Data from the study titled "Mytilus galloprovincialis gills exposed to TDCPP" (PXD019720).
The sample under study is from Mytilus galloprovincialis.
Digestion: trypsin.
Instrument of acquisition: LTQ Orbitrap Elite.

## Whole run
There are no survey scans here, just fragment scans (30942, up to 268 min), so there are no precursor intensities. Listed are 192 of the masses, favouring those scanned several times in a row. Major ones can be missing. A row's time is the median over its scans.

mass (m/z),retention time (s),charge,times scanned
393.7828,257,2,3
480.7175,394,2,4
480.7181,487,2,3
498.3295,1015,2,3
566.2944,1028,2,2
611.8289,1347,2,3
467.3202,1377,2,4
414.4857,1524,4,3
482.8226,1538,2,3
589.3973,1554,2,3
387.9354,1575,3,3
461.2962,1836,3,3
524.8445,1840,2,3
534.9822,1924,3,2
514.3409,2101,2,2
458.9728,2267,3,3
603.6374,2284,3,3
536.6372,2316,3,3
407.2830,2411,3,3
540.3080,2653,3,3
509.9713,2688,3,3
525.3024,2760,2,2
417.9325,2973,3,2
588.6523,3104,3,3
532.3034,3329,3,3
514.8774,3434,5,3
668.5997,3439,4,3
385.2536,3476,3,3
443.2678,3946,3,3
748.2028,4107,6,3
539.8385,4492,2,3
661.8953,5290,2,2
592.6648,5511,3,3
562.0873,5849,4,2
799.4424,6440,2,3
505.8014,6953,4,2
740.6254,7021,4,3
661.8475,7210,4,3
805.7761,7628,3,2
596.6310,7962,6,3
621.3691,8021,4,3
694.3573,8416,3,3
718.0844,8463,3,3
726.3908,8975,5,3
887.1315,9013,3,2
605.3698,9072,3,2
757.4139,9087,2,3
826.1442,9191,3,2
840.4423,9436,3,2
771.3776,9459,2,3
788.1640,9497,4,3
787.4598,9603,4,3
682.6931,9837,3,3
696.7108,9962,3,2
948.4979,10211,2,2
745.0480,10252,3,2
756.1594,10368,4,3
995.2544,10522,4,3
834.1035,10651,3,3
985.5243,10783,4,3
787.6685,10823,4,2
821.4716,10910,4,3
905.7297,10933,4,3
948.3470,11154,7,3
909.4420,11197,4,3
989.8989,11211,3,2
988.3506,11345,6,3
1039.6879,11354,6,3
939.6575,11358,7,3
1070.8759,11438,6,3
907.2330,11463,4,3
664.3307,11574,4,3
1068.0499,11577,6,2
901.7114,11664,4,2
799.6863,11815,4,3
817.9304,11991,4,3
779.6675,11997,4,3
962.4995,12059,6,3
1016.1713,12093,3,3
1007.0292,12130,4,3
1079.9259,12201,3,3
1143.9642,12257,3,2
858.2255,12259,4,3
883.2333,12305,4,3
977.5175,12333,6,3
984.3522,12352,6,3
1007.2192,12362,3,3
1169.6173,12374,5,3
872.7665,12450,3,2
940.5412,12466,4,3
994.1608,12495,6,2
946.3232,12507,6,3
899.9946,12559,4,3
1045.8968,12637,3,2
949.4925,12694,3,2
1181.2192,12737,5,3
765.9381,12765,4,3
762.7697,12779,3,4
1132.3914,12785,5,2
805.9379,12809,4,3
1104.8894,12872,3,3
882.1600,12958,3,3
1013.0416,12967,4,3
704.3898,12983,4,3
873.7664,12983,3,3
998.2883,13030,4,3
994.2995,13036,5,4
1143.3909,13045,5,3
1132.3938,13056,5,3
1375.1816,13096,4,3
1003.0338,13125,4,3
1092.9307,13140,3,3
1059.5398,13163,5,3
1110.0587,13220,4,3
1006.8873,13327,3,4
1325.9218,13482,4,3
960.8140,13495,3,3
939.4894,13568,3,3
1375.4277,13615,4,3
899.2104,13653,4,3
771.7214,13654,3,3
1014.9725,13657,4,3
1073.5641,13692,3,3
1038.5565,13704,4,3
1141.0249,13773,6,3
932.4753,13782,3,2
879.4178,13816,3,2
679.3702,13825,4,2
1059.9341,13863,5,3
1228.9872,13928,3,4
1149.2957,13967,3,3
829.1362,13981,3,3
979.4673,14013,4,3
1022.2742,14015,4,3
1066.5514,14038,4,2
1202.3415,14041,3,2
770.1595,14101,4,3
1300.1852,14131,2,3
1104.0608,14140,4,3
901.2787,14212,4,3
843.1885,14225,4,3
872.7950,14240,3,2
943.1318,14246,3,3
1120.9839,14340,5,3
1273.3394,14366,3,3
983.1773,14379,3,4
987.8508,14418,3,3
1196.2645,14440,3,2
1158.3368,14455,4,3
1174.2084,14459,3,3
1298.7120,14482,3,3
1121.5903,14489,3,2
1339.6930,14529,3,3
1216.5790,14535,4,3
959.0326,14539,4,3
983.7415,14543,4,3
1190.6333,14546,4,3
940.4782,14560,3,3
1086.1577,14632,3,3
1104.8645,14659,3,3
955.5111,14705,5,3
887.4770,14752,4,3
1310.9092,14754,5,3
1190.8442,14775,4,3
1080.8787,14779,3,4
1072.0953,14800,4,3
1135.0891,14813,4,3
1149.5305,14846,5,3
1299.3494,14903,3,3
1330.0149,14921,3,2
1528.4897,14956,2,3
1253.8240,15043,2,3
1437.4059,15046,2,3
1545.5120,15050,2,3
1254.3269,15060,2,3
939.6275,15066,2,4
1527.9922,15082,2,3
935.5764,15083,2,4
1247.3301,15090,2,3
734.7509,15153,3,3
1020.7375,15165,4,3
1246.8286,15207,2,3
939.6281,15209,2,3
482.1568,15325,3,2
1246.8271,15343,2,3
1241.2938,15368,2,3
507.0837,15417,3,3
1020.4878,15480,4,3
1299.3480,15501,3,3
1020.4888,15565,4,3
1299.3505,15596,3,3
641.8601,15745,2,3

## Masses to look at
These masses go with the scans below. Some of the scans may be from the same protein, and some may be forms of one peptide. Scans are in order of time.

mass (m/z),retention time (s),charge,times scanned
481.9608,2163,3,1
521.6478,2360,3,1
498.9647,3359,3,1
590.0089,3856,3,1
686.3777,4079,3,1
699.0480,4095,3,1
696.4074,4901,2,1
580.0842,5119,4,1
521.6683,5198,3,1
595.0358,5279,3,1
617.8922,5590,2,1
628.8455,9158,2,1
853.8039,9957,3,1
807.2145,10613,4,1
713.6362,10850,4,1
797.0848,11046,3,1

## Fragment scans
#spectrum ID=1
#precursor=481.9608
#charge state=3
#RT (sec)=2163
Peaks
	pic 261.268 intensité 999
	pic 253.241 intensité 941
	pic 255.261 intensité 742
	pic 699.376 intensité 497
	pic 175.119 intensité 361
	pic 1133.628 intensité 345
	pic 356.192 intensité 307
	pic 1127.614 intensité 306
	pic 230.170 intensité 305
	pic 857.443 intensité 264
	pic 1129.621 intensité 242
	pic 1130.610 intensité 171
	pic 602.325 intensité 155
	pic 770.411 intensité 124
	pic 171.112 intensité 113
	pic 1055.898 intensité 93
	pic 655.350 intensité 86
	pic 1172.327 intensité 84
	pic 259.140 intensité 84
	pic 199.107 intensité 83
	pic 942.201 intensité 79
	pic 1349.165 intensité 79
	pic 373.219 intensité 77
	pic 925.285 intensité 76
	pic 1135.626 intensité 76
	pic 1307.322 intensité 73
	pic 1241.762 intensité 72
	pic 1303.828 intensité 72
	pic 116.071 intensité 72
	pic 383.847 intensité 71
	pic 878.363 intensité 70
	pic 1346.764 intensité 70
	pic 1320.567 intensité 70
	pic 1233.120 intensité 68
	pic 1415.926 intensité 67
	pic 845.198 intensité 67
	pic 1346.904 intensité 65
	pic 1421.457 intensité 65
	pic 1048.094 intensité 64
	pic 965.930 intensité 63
What each peak is: 699.38 [y7], 175.12 [y1], 356.19 [y3-NH3], 230.17 [cleaved tag], 857.44 [y9], 602.33 [y6], 770.41 [y8], 259.14 [y2-NH3], 373.22 [y3]
Sequence: (tmt)-K(tmt)SAPTGAPTR, confident, 99%
From: Chromo domain-containing protein (MGAL_10B082718, A0A8B6CJE0)

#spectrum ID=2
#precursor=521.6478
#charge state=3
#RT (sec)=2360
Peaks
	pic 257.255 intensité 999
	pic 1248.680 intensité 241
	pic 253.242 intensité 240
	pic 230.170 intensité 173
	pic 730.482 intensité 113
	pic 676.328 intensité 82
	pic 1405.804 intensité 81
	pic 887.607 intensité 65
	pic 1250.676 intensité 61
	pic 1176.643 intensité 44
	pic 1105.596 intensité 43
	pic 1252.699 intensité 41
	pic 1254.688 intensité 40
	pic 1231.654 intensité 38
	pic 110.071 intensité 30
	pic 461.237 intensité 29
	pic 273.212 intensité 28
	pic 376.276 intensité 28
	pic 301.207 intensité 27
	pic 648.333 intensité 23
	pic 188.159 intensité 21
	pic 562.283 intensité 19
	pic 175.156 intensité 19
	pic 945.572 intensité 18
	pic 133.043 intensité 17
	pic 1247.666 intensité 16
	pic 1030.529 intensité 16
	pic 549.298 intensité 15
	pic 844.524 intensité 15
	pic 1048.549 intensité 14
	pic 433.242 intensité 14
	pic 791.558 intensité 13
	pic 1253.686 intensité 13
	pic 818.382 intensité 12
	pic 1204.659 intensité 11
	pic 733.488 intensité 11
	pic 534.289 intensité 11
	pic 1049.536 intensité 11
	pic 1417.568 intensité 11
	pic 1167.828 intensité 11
What each peak is: 230.17 [cleaved tag], 676.33 [b4], 887.61 [y4], 461.24 [b2], 273.21 [a1], 376.28 [y1], 301.21 [b1], 648.33 [a4], 562.28 [b3], 133.04 [immonium C(cam)], 433.24 [a2], 534.29 [a3]
Sequence: (tmt)-AC(cam)TNPGK(tmt)K(tmt), probable, 90%
From: Uncharacterized protein (MGAL_10B000413, A0A8B6DWJ0)

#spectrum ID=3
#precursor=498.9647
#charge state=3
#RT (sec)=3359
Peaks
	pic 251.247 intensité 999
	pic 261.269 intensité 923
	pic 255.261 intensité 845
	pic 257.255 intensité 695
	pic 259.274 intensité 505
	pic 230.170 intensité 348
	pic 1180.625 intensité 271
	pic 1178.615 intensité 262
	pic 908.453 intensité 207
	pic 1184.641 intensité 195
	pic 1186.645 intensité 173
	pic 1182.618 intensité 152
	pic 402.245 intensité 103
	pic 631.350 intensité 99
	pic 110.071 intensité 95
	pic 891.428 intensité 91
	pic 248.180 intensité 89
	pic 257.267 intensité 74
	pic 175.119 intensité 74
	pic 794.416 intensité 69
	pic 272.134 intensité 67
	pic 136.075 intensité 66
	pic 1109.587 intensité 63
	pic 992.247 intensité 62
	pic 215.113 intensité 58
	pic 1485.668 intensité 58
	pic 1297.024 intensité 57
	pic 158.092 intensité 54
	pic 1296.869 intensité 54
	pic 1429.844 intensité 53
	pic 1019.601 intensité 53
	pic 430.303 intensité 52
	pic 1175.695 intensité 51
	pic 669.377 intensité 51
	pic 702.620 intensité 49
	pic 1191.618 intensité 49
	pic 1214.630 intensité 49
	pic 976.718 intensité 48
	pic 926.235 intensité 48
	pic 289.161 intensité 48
What each peak is: 230.17 [cleaved tag], 908.45 [y8], 402.25 [y4], 631.35 [y6], 891.43 [y8-NH3], 175.12 [y1], 794.42 [y7], 272.13 [y3-NH3], 136.08 [immonium Y], 215.11 [y2-NH3], 158.09 [y1-NH3], 289.16 [y3]
Sequence: (tmt)-K(tmt)NYTQLGGR, probable, 90%
From: Ankyrin repeat domain-containing protein 42 (MGAL_10B060146, A0A8B6BDE4)

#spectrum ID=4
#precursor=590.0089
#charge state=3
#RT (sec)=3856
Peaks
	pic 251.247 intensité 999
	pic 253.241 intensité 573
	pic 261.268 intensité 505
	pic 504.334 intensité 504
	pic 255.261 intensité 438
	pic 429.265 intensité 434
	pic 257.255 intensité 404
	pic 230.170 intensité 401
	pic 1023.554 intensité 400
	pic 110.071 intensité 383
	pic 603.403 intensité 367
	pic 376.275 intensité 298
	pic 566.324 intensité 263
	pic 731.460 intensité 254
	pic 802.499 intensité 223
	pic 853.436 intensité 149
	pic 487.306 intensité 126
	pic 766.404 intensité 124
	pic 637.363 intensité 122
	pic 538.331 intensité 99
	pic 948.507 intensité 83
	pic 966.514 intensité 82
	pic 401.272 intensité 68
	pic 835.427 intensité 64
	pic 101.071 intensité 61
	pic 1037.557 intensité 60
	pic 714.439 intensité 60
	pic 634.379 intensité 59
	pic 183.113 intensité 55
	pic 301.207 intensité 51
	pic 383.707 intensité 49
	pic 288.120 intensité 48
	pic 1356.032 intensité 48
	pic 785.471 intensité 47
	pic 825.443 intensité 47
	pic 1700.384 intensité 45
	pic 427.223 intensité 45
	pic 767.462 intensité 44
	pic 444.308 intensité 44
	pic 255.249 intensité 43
What each peak is: 504.33 [y2], 429.27 [b2], 230.17 [cleaved tag], 110.07 [immonium H], 603.40 [y3], 376.28 [y1], 566.32 [b3], 731.46 [y4], 802.50 [y5], 853.44 [b6], 487.31 [y2-NH3], 766.40 [b5], 637.36 [b4], 538.33 [a3], 948.51 [b7-H2O], 966.51 [b7], 401.27 [a2], 835.43 [b6-H2O], 101.07 [immonium Q], 1037.56 [b8], 714.44 [y4-NH3], 301.21 [b1], 383.71 [b5(2+)], 288.12 [internal-AES], 785.47 [y5-NH3], 825.44 [a6], 427.22 [b6(2+)]
Sequence: (tmt)-AQHAESLAQVQK(tmt), confident, 99%
From: Golgin subfamily B member 1 (MGAL_10B045670, A0A8B6HSS0)

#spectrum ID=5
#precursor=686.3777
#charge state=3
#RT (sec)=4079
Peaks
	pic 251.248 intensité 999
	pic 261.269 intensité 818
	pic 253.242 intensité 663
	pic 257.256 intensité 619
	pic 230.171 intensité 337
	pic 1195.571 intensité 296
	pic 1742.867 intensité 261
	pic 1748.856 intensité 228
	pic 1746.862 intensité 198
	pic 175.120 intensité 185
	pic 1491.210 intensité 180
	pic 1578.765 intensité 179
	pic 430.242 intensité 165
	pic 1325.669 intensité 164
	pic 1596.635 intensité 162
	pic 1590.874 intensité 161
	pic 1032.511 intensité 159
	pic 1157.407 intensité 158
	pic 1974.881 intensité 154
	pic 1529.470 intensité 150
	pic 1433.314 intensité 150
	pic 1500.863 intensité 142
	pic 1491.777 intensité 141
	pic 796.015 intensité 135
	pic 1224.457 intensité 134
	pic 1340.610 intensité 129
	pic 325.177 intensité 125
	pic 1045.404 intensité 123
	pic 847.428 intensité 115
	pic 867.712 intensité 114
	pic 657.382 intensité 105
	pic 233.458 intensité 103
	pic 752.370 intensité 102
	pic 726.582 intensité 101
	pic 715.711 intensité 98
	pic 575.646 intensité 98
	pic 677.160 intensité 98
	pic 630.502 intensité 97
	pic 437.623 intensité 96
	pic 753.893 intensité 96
What each peak is: 230.17 [cleaved tag], 1195.57 [y11], 175.12 [y1], 430.24 [y4], 1032.51 [y10], 847.43 [y8]
Sequence: (tmt)-FK(tmt)QYGQTQTSPASR, probable, 90%
From: LIM zinc-binding domain-containing protein (MGAL_10B005440, A0A8B6GV25)

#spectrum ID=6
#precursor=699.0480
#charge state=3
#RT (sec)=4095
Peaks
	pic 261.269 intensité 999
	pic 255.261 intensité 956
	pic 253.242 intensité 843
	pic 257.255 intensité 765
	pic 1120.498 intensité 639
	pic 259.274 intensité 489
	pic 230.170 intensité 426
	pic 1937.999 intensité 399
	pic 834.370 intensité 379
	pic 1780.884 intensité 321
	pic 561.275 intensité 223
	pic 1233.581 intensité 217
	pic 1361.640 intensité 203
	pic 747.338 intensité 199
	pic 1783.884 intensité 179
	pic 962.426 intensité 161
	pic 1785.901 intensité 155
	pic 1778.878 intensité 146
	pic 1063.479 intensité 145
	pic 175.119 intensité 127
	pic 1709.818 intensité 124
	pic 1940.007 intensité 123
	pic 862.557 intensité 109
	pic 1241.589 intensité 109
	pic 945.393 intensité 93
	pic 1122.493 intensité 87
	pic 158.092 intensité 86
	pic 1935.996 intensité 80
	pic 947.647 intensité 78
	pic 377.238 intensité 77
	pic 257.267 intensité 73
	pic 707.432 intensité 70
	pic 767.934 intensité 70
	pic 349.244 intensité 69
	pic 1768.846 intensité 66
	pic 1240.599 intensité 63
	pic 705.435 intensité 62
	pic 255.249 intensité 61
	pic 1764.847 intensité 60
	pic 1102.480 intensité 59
What each peak is: 1120.50 [y11], 230.17 [cleaved tag], 834.37 [y8], 561.28 [y5], 1233.58 [y12], 1361.64 [y13], 747.34 [y7], 962.43 [y9], 1063.48 [y10], 175.12 [y1], 862.56 [b3], 945.39 [y9-NH3], 158.09 [y1-NH3], 377.24 [b1], 767.93 [b10(2+)], 349.24 [a1], 1102.48 [y11-H2O]
Sequence: (tmt)-FK(tmt)QIGTQSGESNQGR, confident, 99%
From: LIM zinc-binding domain-containing protein (MGAL_10B005440, A0A8B6GV25)

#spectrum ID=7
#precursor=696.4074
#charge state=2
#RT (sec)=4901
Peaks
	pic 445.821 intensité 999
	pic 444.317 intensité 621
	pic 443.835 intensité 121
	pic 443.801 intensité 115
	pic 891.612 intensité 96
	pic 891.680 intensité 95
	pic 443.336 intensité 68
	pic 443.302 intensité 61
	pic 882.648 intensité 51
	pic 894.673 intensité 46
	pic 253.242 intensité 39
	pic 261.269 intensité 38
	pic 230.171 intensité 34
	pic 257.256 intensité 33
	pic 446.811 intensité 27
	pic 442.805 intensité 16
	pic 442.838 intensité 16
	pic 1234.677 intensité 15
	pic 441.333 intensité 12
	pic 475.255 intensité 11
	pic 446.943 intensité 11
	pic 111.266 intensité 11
What each peak is: 230.17 [cleaved tag], 475.26 [b2]
Sequence: (tmt)-MNLQTAQK(tmt), possible, 60%; anything else, possible, 40%
From: Golgin subfamily B member 1 (MGAL_10B045670, A0A8B6HSS0), if the peptide is right

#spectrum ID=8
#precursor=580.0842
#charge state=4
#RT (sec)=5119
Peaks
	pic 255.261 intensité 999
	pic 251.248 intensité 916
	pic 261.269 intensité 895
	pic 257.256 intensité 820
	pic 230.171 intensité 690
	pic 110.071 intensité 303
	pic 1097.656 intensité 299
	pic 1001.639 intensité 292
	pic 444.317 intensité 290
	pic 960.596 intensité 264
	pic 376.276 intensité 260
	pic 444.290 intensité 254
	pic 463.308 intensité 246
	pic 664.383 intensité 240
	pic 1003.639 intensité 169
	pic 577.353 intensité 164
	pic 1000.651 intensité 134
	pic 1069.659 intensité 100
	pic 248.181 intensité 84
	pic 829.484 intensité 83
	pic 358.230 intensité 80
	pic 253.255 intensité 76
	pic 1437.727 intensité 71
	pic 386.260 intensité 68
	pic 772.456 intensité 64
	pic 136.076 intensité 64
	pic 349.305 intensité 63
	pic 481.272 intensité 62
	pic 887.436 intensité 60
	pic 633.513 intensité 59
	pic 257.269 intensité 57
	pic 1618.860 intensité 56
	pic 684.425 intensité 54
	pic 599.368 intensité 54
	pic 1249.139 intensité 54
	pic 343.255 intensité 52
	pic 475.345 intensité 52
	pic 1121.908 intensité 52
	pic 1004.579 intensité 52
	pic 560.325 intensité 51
What each peak is: 230.17 [cleaved tag], 110.07 [immonium H], 1097.66 [b5], 960.60 [b4], 376.28 [y1], 463.31 [y2], 664.38 [y4], 577.35 [y3], 1069.66 [a5], 343.26 [b1], 560.33 [y3-NH3]
Sequence: (tmt)-LK(tmt)MEHVSLQESNSK(tmt), confident, 99%
From: Golgin subfamily B member 1 (MGAL_10B045670, A0A8B6HSS0)

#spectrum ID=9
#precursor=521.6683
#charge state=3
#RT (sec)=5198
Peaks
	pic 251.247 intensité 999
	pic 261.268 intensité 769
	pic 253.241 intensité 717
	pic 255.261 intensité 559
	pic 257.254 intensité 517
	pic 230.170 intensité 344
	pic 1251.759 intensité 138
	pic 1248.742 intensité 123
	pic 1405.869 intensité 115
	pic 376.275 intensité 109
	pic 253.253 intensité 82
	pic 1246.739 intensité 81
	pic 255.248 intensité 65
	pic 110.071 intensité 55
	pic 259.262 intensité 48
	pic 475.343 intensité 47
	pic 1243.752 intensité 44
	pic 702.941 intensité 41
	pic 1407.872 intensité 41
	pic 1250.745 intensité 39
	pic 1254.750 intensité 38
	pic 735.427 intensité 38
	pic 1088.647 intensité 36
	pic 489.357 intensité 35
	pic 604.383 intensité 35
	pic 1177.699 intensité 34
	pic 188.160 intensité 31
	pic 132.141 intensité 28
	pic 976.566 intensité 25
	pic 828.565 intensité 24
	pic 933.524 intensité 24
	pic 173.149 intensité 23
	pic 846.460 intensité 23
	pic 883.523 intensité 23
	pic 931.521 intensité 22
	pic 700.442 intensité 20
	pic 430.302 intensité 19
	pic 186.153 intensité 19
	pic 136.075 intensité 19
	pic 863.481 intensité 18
What each peak is: 230.17 [cleaved tag], 376.28 [y1], 475.34 [y2], 735.43 [y4], 1088.65 [b5], 604.38 [y3], 976.57 [y6], 828.57 [b3], 846.46 [y5-NH3], 863.48 [y5]
Sequence: (tmt)-K(tmt)LQMEVK(tmt), probable, 90%
From: Golgin subfamily B member 1 (MGAL_10B045670, A0A8B6HSS0)

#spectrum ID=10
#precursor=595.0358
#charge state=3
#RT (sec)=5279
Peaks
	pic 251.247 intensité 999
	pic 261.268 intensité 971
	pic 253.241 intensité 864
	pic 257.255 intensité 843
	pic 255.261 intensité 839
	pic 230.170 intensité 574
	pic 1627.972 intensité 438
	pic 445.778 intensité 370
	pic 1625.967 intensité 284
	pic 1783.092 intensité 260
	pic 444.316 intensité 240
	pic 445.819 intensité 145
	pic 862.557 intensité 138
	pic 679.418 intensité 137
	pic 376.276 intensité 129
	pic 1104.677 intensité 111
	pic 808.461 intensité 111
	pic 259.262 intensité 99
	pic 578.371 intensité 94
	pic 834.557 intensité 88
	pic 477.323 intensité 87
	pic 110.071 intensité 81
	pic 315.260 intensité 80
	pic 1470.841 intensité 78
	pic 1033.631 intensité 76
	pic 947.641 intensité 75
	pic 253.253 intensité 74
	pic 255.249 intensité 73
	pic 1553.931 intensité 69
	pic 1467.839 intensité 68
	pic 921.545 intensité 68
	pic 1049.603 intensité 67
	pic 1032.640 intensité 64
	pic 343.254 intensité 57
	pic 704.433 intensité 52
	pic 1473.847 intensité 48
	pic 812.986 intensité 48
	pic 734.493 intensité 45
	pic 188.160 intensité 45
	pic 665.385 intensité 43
What each peak is: 230.17 [cleaved tag], 1783.09 [precursor], 862.56 [b3], 679.42 [y4], 376.28 [y1], 1104.68 [b5], 808.46 [y5], 578.37 [y3], 834.56 [a3], 477.32 [y2], 921.55 [y6], 1049.60 [y7], 734.49 [b2]
Sequence: (tmt)-FK(tmt)QIETTTK(tmt), probable, 90%
From: LIM zinc-binding domain-containing protein (MGAL_10B005440, A0A8B6GV25)

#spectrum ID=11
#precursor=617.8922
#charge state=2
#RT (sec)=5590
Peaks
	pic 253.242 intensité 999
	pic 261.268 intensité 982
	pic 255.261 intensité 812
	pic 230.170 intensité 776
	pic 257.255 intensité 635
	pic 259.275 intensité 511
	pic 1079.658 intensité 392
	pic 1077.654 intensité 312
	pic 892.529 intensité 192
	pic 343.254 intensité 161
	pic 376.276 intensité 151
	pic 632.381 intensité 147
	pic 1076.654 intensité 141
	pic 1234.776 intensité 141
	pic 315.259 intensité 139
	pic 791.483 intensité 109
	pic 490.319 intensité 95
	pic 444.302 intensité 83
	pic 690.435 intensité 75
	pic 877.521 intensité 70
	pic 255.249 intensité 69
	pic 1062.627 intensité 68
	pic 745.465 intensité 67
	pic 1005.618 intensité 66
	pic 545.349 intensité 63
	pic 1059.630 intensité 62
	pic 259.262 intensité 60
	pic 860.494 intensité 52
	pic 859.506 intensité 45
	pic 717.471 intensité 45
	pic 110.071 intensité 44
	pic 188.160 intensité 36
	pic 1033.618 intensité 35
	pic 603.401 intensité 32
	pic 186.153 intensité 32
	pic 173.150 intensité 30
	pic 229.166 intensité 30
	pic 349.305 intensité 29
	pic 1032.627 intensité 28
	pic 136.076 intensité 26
What each peak is: 230.17 [cleaved tag], 892.53 [y6], 343.25 [b1], 376.28 [y1], 632.38 [b4], 1234.78 [precursor], 315.26 [a1], 791.48 [y5], 490.32 [y2], 444.30 [b2], 690.44 [y4], 745.47 [b5], 545.35 [b3], 859.51 [b6], 717.47 [a5], 603.40 [y3]
Sequence: (tmt)-LTTSLNK(tmt), confident, 99%
From: Golgin subfamily B member 1 (MGAL_10B045670, A0A8B6HSS0)

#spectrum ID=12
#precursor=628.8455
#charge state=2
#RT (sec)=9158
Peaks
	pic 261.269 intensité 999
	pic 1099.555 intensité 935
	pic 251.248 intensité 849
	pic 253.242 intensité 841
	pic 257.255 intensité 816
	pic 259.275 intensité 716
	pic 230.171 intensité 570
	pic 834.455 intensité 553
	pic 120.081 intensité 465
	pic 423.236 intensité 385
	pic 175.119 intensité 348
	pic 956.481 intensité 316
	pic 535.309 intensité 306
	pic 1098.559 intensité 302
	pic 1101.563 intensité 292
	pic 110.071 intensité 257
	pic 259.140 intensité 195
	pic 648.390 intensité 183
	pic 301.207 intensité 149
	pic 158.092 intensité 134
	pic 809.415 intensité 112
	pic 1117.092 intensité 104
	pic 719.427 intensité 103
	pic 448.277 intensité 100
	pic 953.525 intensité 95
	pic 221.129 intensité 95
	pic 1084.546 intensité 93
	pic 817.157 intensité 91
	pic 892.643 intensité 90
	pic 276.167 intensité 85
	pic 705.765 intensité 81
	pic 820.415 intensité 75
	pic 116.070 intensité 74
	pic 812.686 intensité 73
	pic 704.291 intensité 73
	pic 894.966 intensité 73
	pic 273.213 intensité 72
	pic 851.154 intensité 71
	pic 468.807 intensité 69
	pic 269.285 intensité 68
What each peak is: 230.17 [cleaved tag], 834.46 [b6], 120.08 [immonium F], 423.24 [y3], 175.12 [y1], 956.48 [y8], 535.31 [b3], 259.14 [y2-NH3], 648.39 [b4], 301.21 [b1], 158.09 [y1-NH3], 809.42 [y7], 719.43 [b5], 448.28 [b2], 276.17 [y2], 273.21 [a1]
Sequence: (tmt)-AFSLADFTR, confident, 99%
From: Uncharacterized protein (MGAL_10B067398, A0A8B6BJD9)

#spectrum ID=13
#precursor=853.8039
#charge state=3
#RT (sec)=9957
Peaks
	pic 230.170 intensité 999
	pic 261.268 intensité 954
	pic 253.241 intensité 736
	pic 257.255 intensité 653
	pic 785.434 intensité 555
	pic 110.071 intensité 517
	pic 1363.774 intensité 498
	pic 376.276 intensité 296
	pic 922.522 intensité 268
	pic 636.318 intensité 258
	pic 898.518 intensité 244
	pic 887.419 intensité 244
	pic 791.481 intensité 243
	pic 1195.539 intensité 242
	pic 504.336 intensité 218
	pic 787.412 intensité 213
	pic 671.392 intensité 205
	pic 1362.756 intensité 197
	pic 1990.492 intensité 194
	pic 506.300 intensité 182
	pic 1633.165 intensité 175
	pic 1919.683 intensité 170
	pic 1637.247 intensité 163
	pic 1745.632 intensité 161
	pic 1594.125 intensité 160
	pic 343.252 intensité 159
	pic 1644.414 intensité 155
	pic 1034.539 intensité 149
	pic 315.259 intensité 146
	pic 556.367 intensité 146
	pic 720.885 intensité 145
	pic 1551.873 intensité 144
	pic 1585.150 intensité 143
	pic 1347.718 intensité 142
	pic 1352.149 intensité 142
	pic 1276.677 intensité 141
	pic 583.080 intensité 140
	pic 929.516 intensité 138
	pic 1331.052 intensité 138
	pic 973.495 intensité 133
What each peak is: 230.17 [cleaved tag], 785.43 [b5], 376.28 [y1], 922.52 [y6], 898.52 [b6], 791.48 [y5], 504.34 [y2], 671.39 [b4], 343.25 [b1], 315.26 [a1], 556.37 [b3]
Sequence: (tmt)-INVDNIQQLNQQMSSLQK(tmt), confident, 99%
From: Golgin subfamily B member 1 (MGAL_10B045670, A0A8B6HSS0)

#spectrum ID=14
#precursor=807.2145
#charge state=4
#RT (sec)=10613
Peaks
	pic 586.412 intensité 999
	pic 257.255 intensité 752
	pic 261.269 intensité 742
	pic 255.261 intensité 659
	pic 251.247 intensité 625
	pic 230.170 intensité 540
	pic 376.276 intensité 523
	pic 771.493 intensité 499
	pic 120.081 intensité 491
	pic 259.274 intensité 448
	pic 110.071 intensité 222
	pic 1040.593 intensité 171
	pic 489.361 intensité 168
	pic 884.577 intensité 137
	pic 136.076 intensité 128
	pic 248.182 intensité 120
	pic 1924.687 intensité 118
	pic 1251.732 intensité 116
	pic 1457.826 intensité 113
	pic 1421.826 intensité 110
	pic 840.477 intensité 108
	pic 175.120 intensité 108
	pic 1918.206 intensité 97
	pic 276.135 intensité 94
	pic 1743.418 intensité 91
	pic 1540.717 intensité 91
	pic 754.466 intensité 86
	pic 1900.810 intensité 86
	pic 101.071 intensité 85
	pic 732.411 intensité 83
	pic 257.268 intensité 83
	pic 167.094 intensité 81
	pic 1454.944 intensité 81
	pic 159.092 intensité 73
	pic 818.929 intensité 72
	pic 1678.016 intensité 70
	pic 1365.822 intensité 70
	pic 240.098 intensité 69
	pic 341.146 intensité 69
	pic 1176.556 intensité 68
What each peak is: 586.41 [y3], 230.17 [cleaved tag], 376.28 [y1], 771.49 [y5], 120.08 [immonium F], 489.36 [y2], 884.58 [y6], 1251.73 [b7], 754.47 [y5-NH3], 101.07 [immonium Q]
Sequence: (tmt)-IK(tmt)DSTFTIGQEFQSTSLIGQPLK(tmt), probable, 90%
From: Lipocalin/cytosolic fatty-acid binding domain-containing protein (MGAL_10B025853, A0A8B6GHC2)

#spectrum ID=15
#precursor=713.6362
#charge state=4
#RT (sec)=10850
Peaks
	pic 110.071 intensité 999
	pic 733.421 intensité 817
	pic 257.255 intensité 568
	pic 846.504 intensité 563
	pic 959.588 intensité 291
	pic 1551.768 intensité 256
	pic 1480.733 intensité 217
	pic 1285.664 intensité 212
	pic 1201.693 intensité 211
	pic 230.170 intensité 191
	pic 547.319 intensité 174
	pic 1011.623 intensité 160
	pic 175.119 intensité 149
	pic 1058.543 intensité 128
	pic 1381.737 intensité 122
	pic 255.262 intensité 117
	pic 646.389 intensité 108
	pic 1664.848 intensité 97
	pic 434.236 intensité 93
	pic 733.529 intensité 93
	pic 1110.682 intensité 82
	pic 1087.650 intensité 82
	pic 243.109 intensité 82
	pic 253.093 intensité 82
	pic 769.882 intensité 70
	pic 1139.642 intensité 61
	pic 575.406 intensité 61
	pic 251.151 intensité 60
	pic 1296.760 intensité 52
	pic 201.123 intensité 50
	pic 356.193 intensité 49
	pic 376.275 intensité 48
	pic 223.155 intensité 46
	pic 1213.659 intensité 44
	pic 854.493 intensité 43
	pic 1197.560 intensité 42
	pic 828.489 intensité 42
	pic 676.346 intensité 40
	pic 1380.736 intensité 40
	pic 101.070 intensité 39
What each peak is: 110.07 [immonium H], 733.42 [y7], 846.50 [y8], 959.59 [y9], 1285.66 [b9], 1201.69 [y11], 230.17 [cleaved tag], 547.32 [y5], 175.12 [y1], 1058.54 [b7], 646.39 [y6], 434.24 [y4], 1087.65 [y10], 243.11 [internal-NQ], 253.09 [internal-HD], 1296.76 [y12-H2O], 201.12 [internal-IS], 356.19 [internal-INQ], 828.49 [y8-H2O], 101.07 [immonium Q]
Sequence: (tmt)-LRDENSNLNHDINQLISVISTAR, confident, 99%
From: Golgin subfamily B member 1 (MGAL_10B045670, A0A8B6HSS0)

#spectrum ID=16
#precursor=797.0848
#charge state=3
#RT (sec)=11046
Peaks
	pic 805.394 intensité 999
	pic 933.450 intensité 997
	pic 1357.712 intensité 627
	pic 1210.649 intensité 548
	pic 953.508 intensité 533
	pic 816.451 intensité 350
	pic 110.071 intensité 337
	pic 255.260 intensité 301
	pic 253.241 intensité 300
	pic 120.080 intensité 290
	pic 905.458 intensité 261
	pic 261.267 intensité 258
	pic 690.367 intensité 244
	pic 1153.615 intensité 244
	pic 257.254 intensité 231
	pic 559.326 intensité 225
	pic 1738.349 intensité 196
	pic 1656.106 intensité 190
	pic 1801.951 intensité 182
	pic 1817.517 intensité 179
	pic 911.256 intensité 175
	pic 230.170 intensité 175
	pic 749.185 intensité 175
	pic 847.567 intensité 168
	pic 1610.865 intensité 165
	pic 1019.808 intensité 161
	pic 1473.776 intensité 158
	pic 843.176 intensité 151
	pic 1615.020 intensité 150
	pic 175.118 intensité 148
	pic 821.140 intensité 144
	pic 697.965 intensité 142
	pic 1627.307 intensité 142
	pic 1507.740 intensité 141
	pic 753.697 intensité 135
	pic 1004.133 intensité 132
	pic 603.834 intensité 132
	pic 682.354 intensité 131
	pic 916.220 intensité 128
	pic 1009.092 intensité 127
What each peak is: 805.39 [b5], 933.45 [b6], 1357.71 [y12], 1210.65 [y11], 953.51 [y8], 816.45 [y7], 110.07 [immonium H], 120.08 [immonium F], 905.46 [a6], 690.37 [b4], 1153.62 [y10], 559.33 [b3], 230.17 [cleaved tag], 175.12 [y1]
Sequence: (tmt)-ELSMDQVFGSLHEQLTGIR, confident, 99%
From: Golgin subfamily B member 1 (MGAL_10B045670, A0A8B6HSS0)

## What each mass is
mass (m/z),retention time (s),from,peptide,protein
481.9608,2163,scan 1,(tmt)-K(tmt)SAPTGAPTR,Chromo domain-containing protein (A0A8B6CJE0)
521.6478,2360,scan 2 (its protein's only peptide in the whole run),(tmt)-AC(cam)TNPGK(tmt)K(tmt),Uncharacterized protein (A0A8B6DWJ0) (rests on one peptide)
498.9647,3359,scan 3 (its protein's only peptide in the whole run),(tmt)-K(tmt)NYTQLGGR,Ankyrin repeat domain-containing protein 42 (A0A8B6BDE4) (rests on one peptide)
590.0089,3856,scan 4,(tmt)-AQHAESLAQVQK(tmt),Golgin subfamily B member 1 (A0A8B6HSS0)
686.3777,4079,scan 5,(tmt)-FK(tmt)QYGQTQTSPASR,LIM zinc-binding domain-containing protein (A0A8B6GV25)
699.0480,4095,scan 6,(tmt)-FK(tmt)QIGTQSGESNQGR,LIM zinc-binding domain-containing protein (A0A8B6GV25)
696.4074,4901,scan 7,(tmt)-MNLQTAQK(tmt) (uncertain),"Golgin subfamily B member 1 (A0A8B6HSS0), if the peptide is right"
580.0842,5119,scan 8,(tmt)-LK(tmt)MEHVSLQESNSK(tmt),Golgin subfamily B member 1 (A0A8B6HSS0)
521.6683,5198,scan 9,(tmt)-K(tmt)LQMEVK(tmt),Golgin subfamily B member 1 (A0A8B6HSS0)
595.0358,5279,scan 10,(tmt)-FK(tmt)QIETTTK(tmt),LIM zinc-binding domain-containing protein (A0A8B6GV25)
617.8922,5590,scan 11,(tmt)-LTTSLNK(tmt),Golgin subfamily B member 1 (A0A8B6HSS0)
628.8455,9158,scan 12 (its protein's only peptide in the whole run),(tmt)-AFSLADFTR,Uncharacterized protein (A0A8B6BJD9) (rests on one peptide)
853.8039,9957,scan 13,(tmt)-INVDNIQQLNQQMSSLQK(tmt),Golgin subfamily B member 1 (A0A8B6HSS0)
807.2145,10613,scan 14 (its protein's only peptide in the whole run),(tmt)-IK(tmt)DSTFTIGQEFQSTSLIGQPLK(tmt),Lipocalin/cytosolic fatty-acid binding domain-containing protein (A0A8B6GHC2) (rests on one peptide)
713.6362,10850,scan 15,(tmt)-LRDENSNLNHDINQLISVISTAR,Golgin subfamily B member 1 (A0A8B6HSS0)
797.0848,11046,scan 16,(tmt)-ELSMDQVFGSLHEQLTGIR,Golgin subfamily B member 1 (A0A8B6HSS0)

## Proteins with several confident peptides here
- Scans 4, 8, 9, 11, 13, 15 and 16: 7 peptides of Golgin subfamily B member 1 (MGAL_10B045670, A0A8B6HSS0). These scans cover residues 138-160, 174-192, 500-518, 783-796, 1627-1633 and 2142-2159 of its 2281 residues. Scan 7 may belong here too.
- Scans 5, 6 and 10: 3 peptides of LIM zinc-binding domain-containing protein (MGAL_10B005440, A0A8B6GV25). These scans cover residues 110-118, 191-205 and 392-405 of its 700 residues.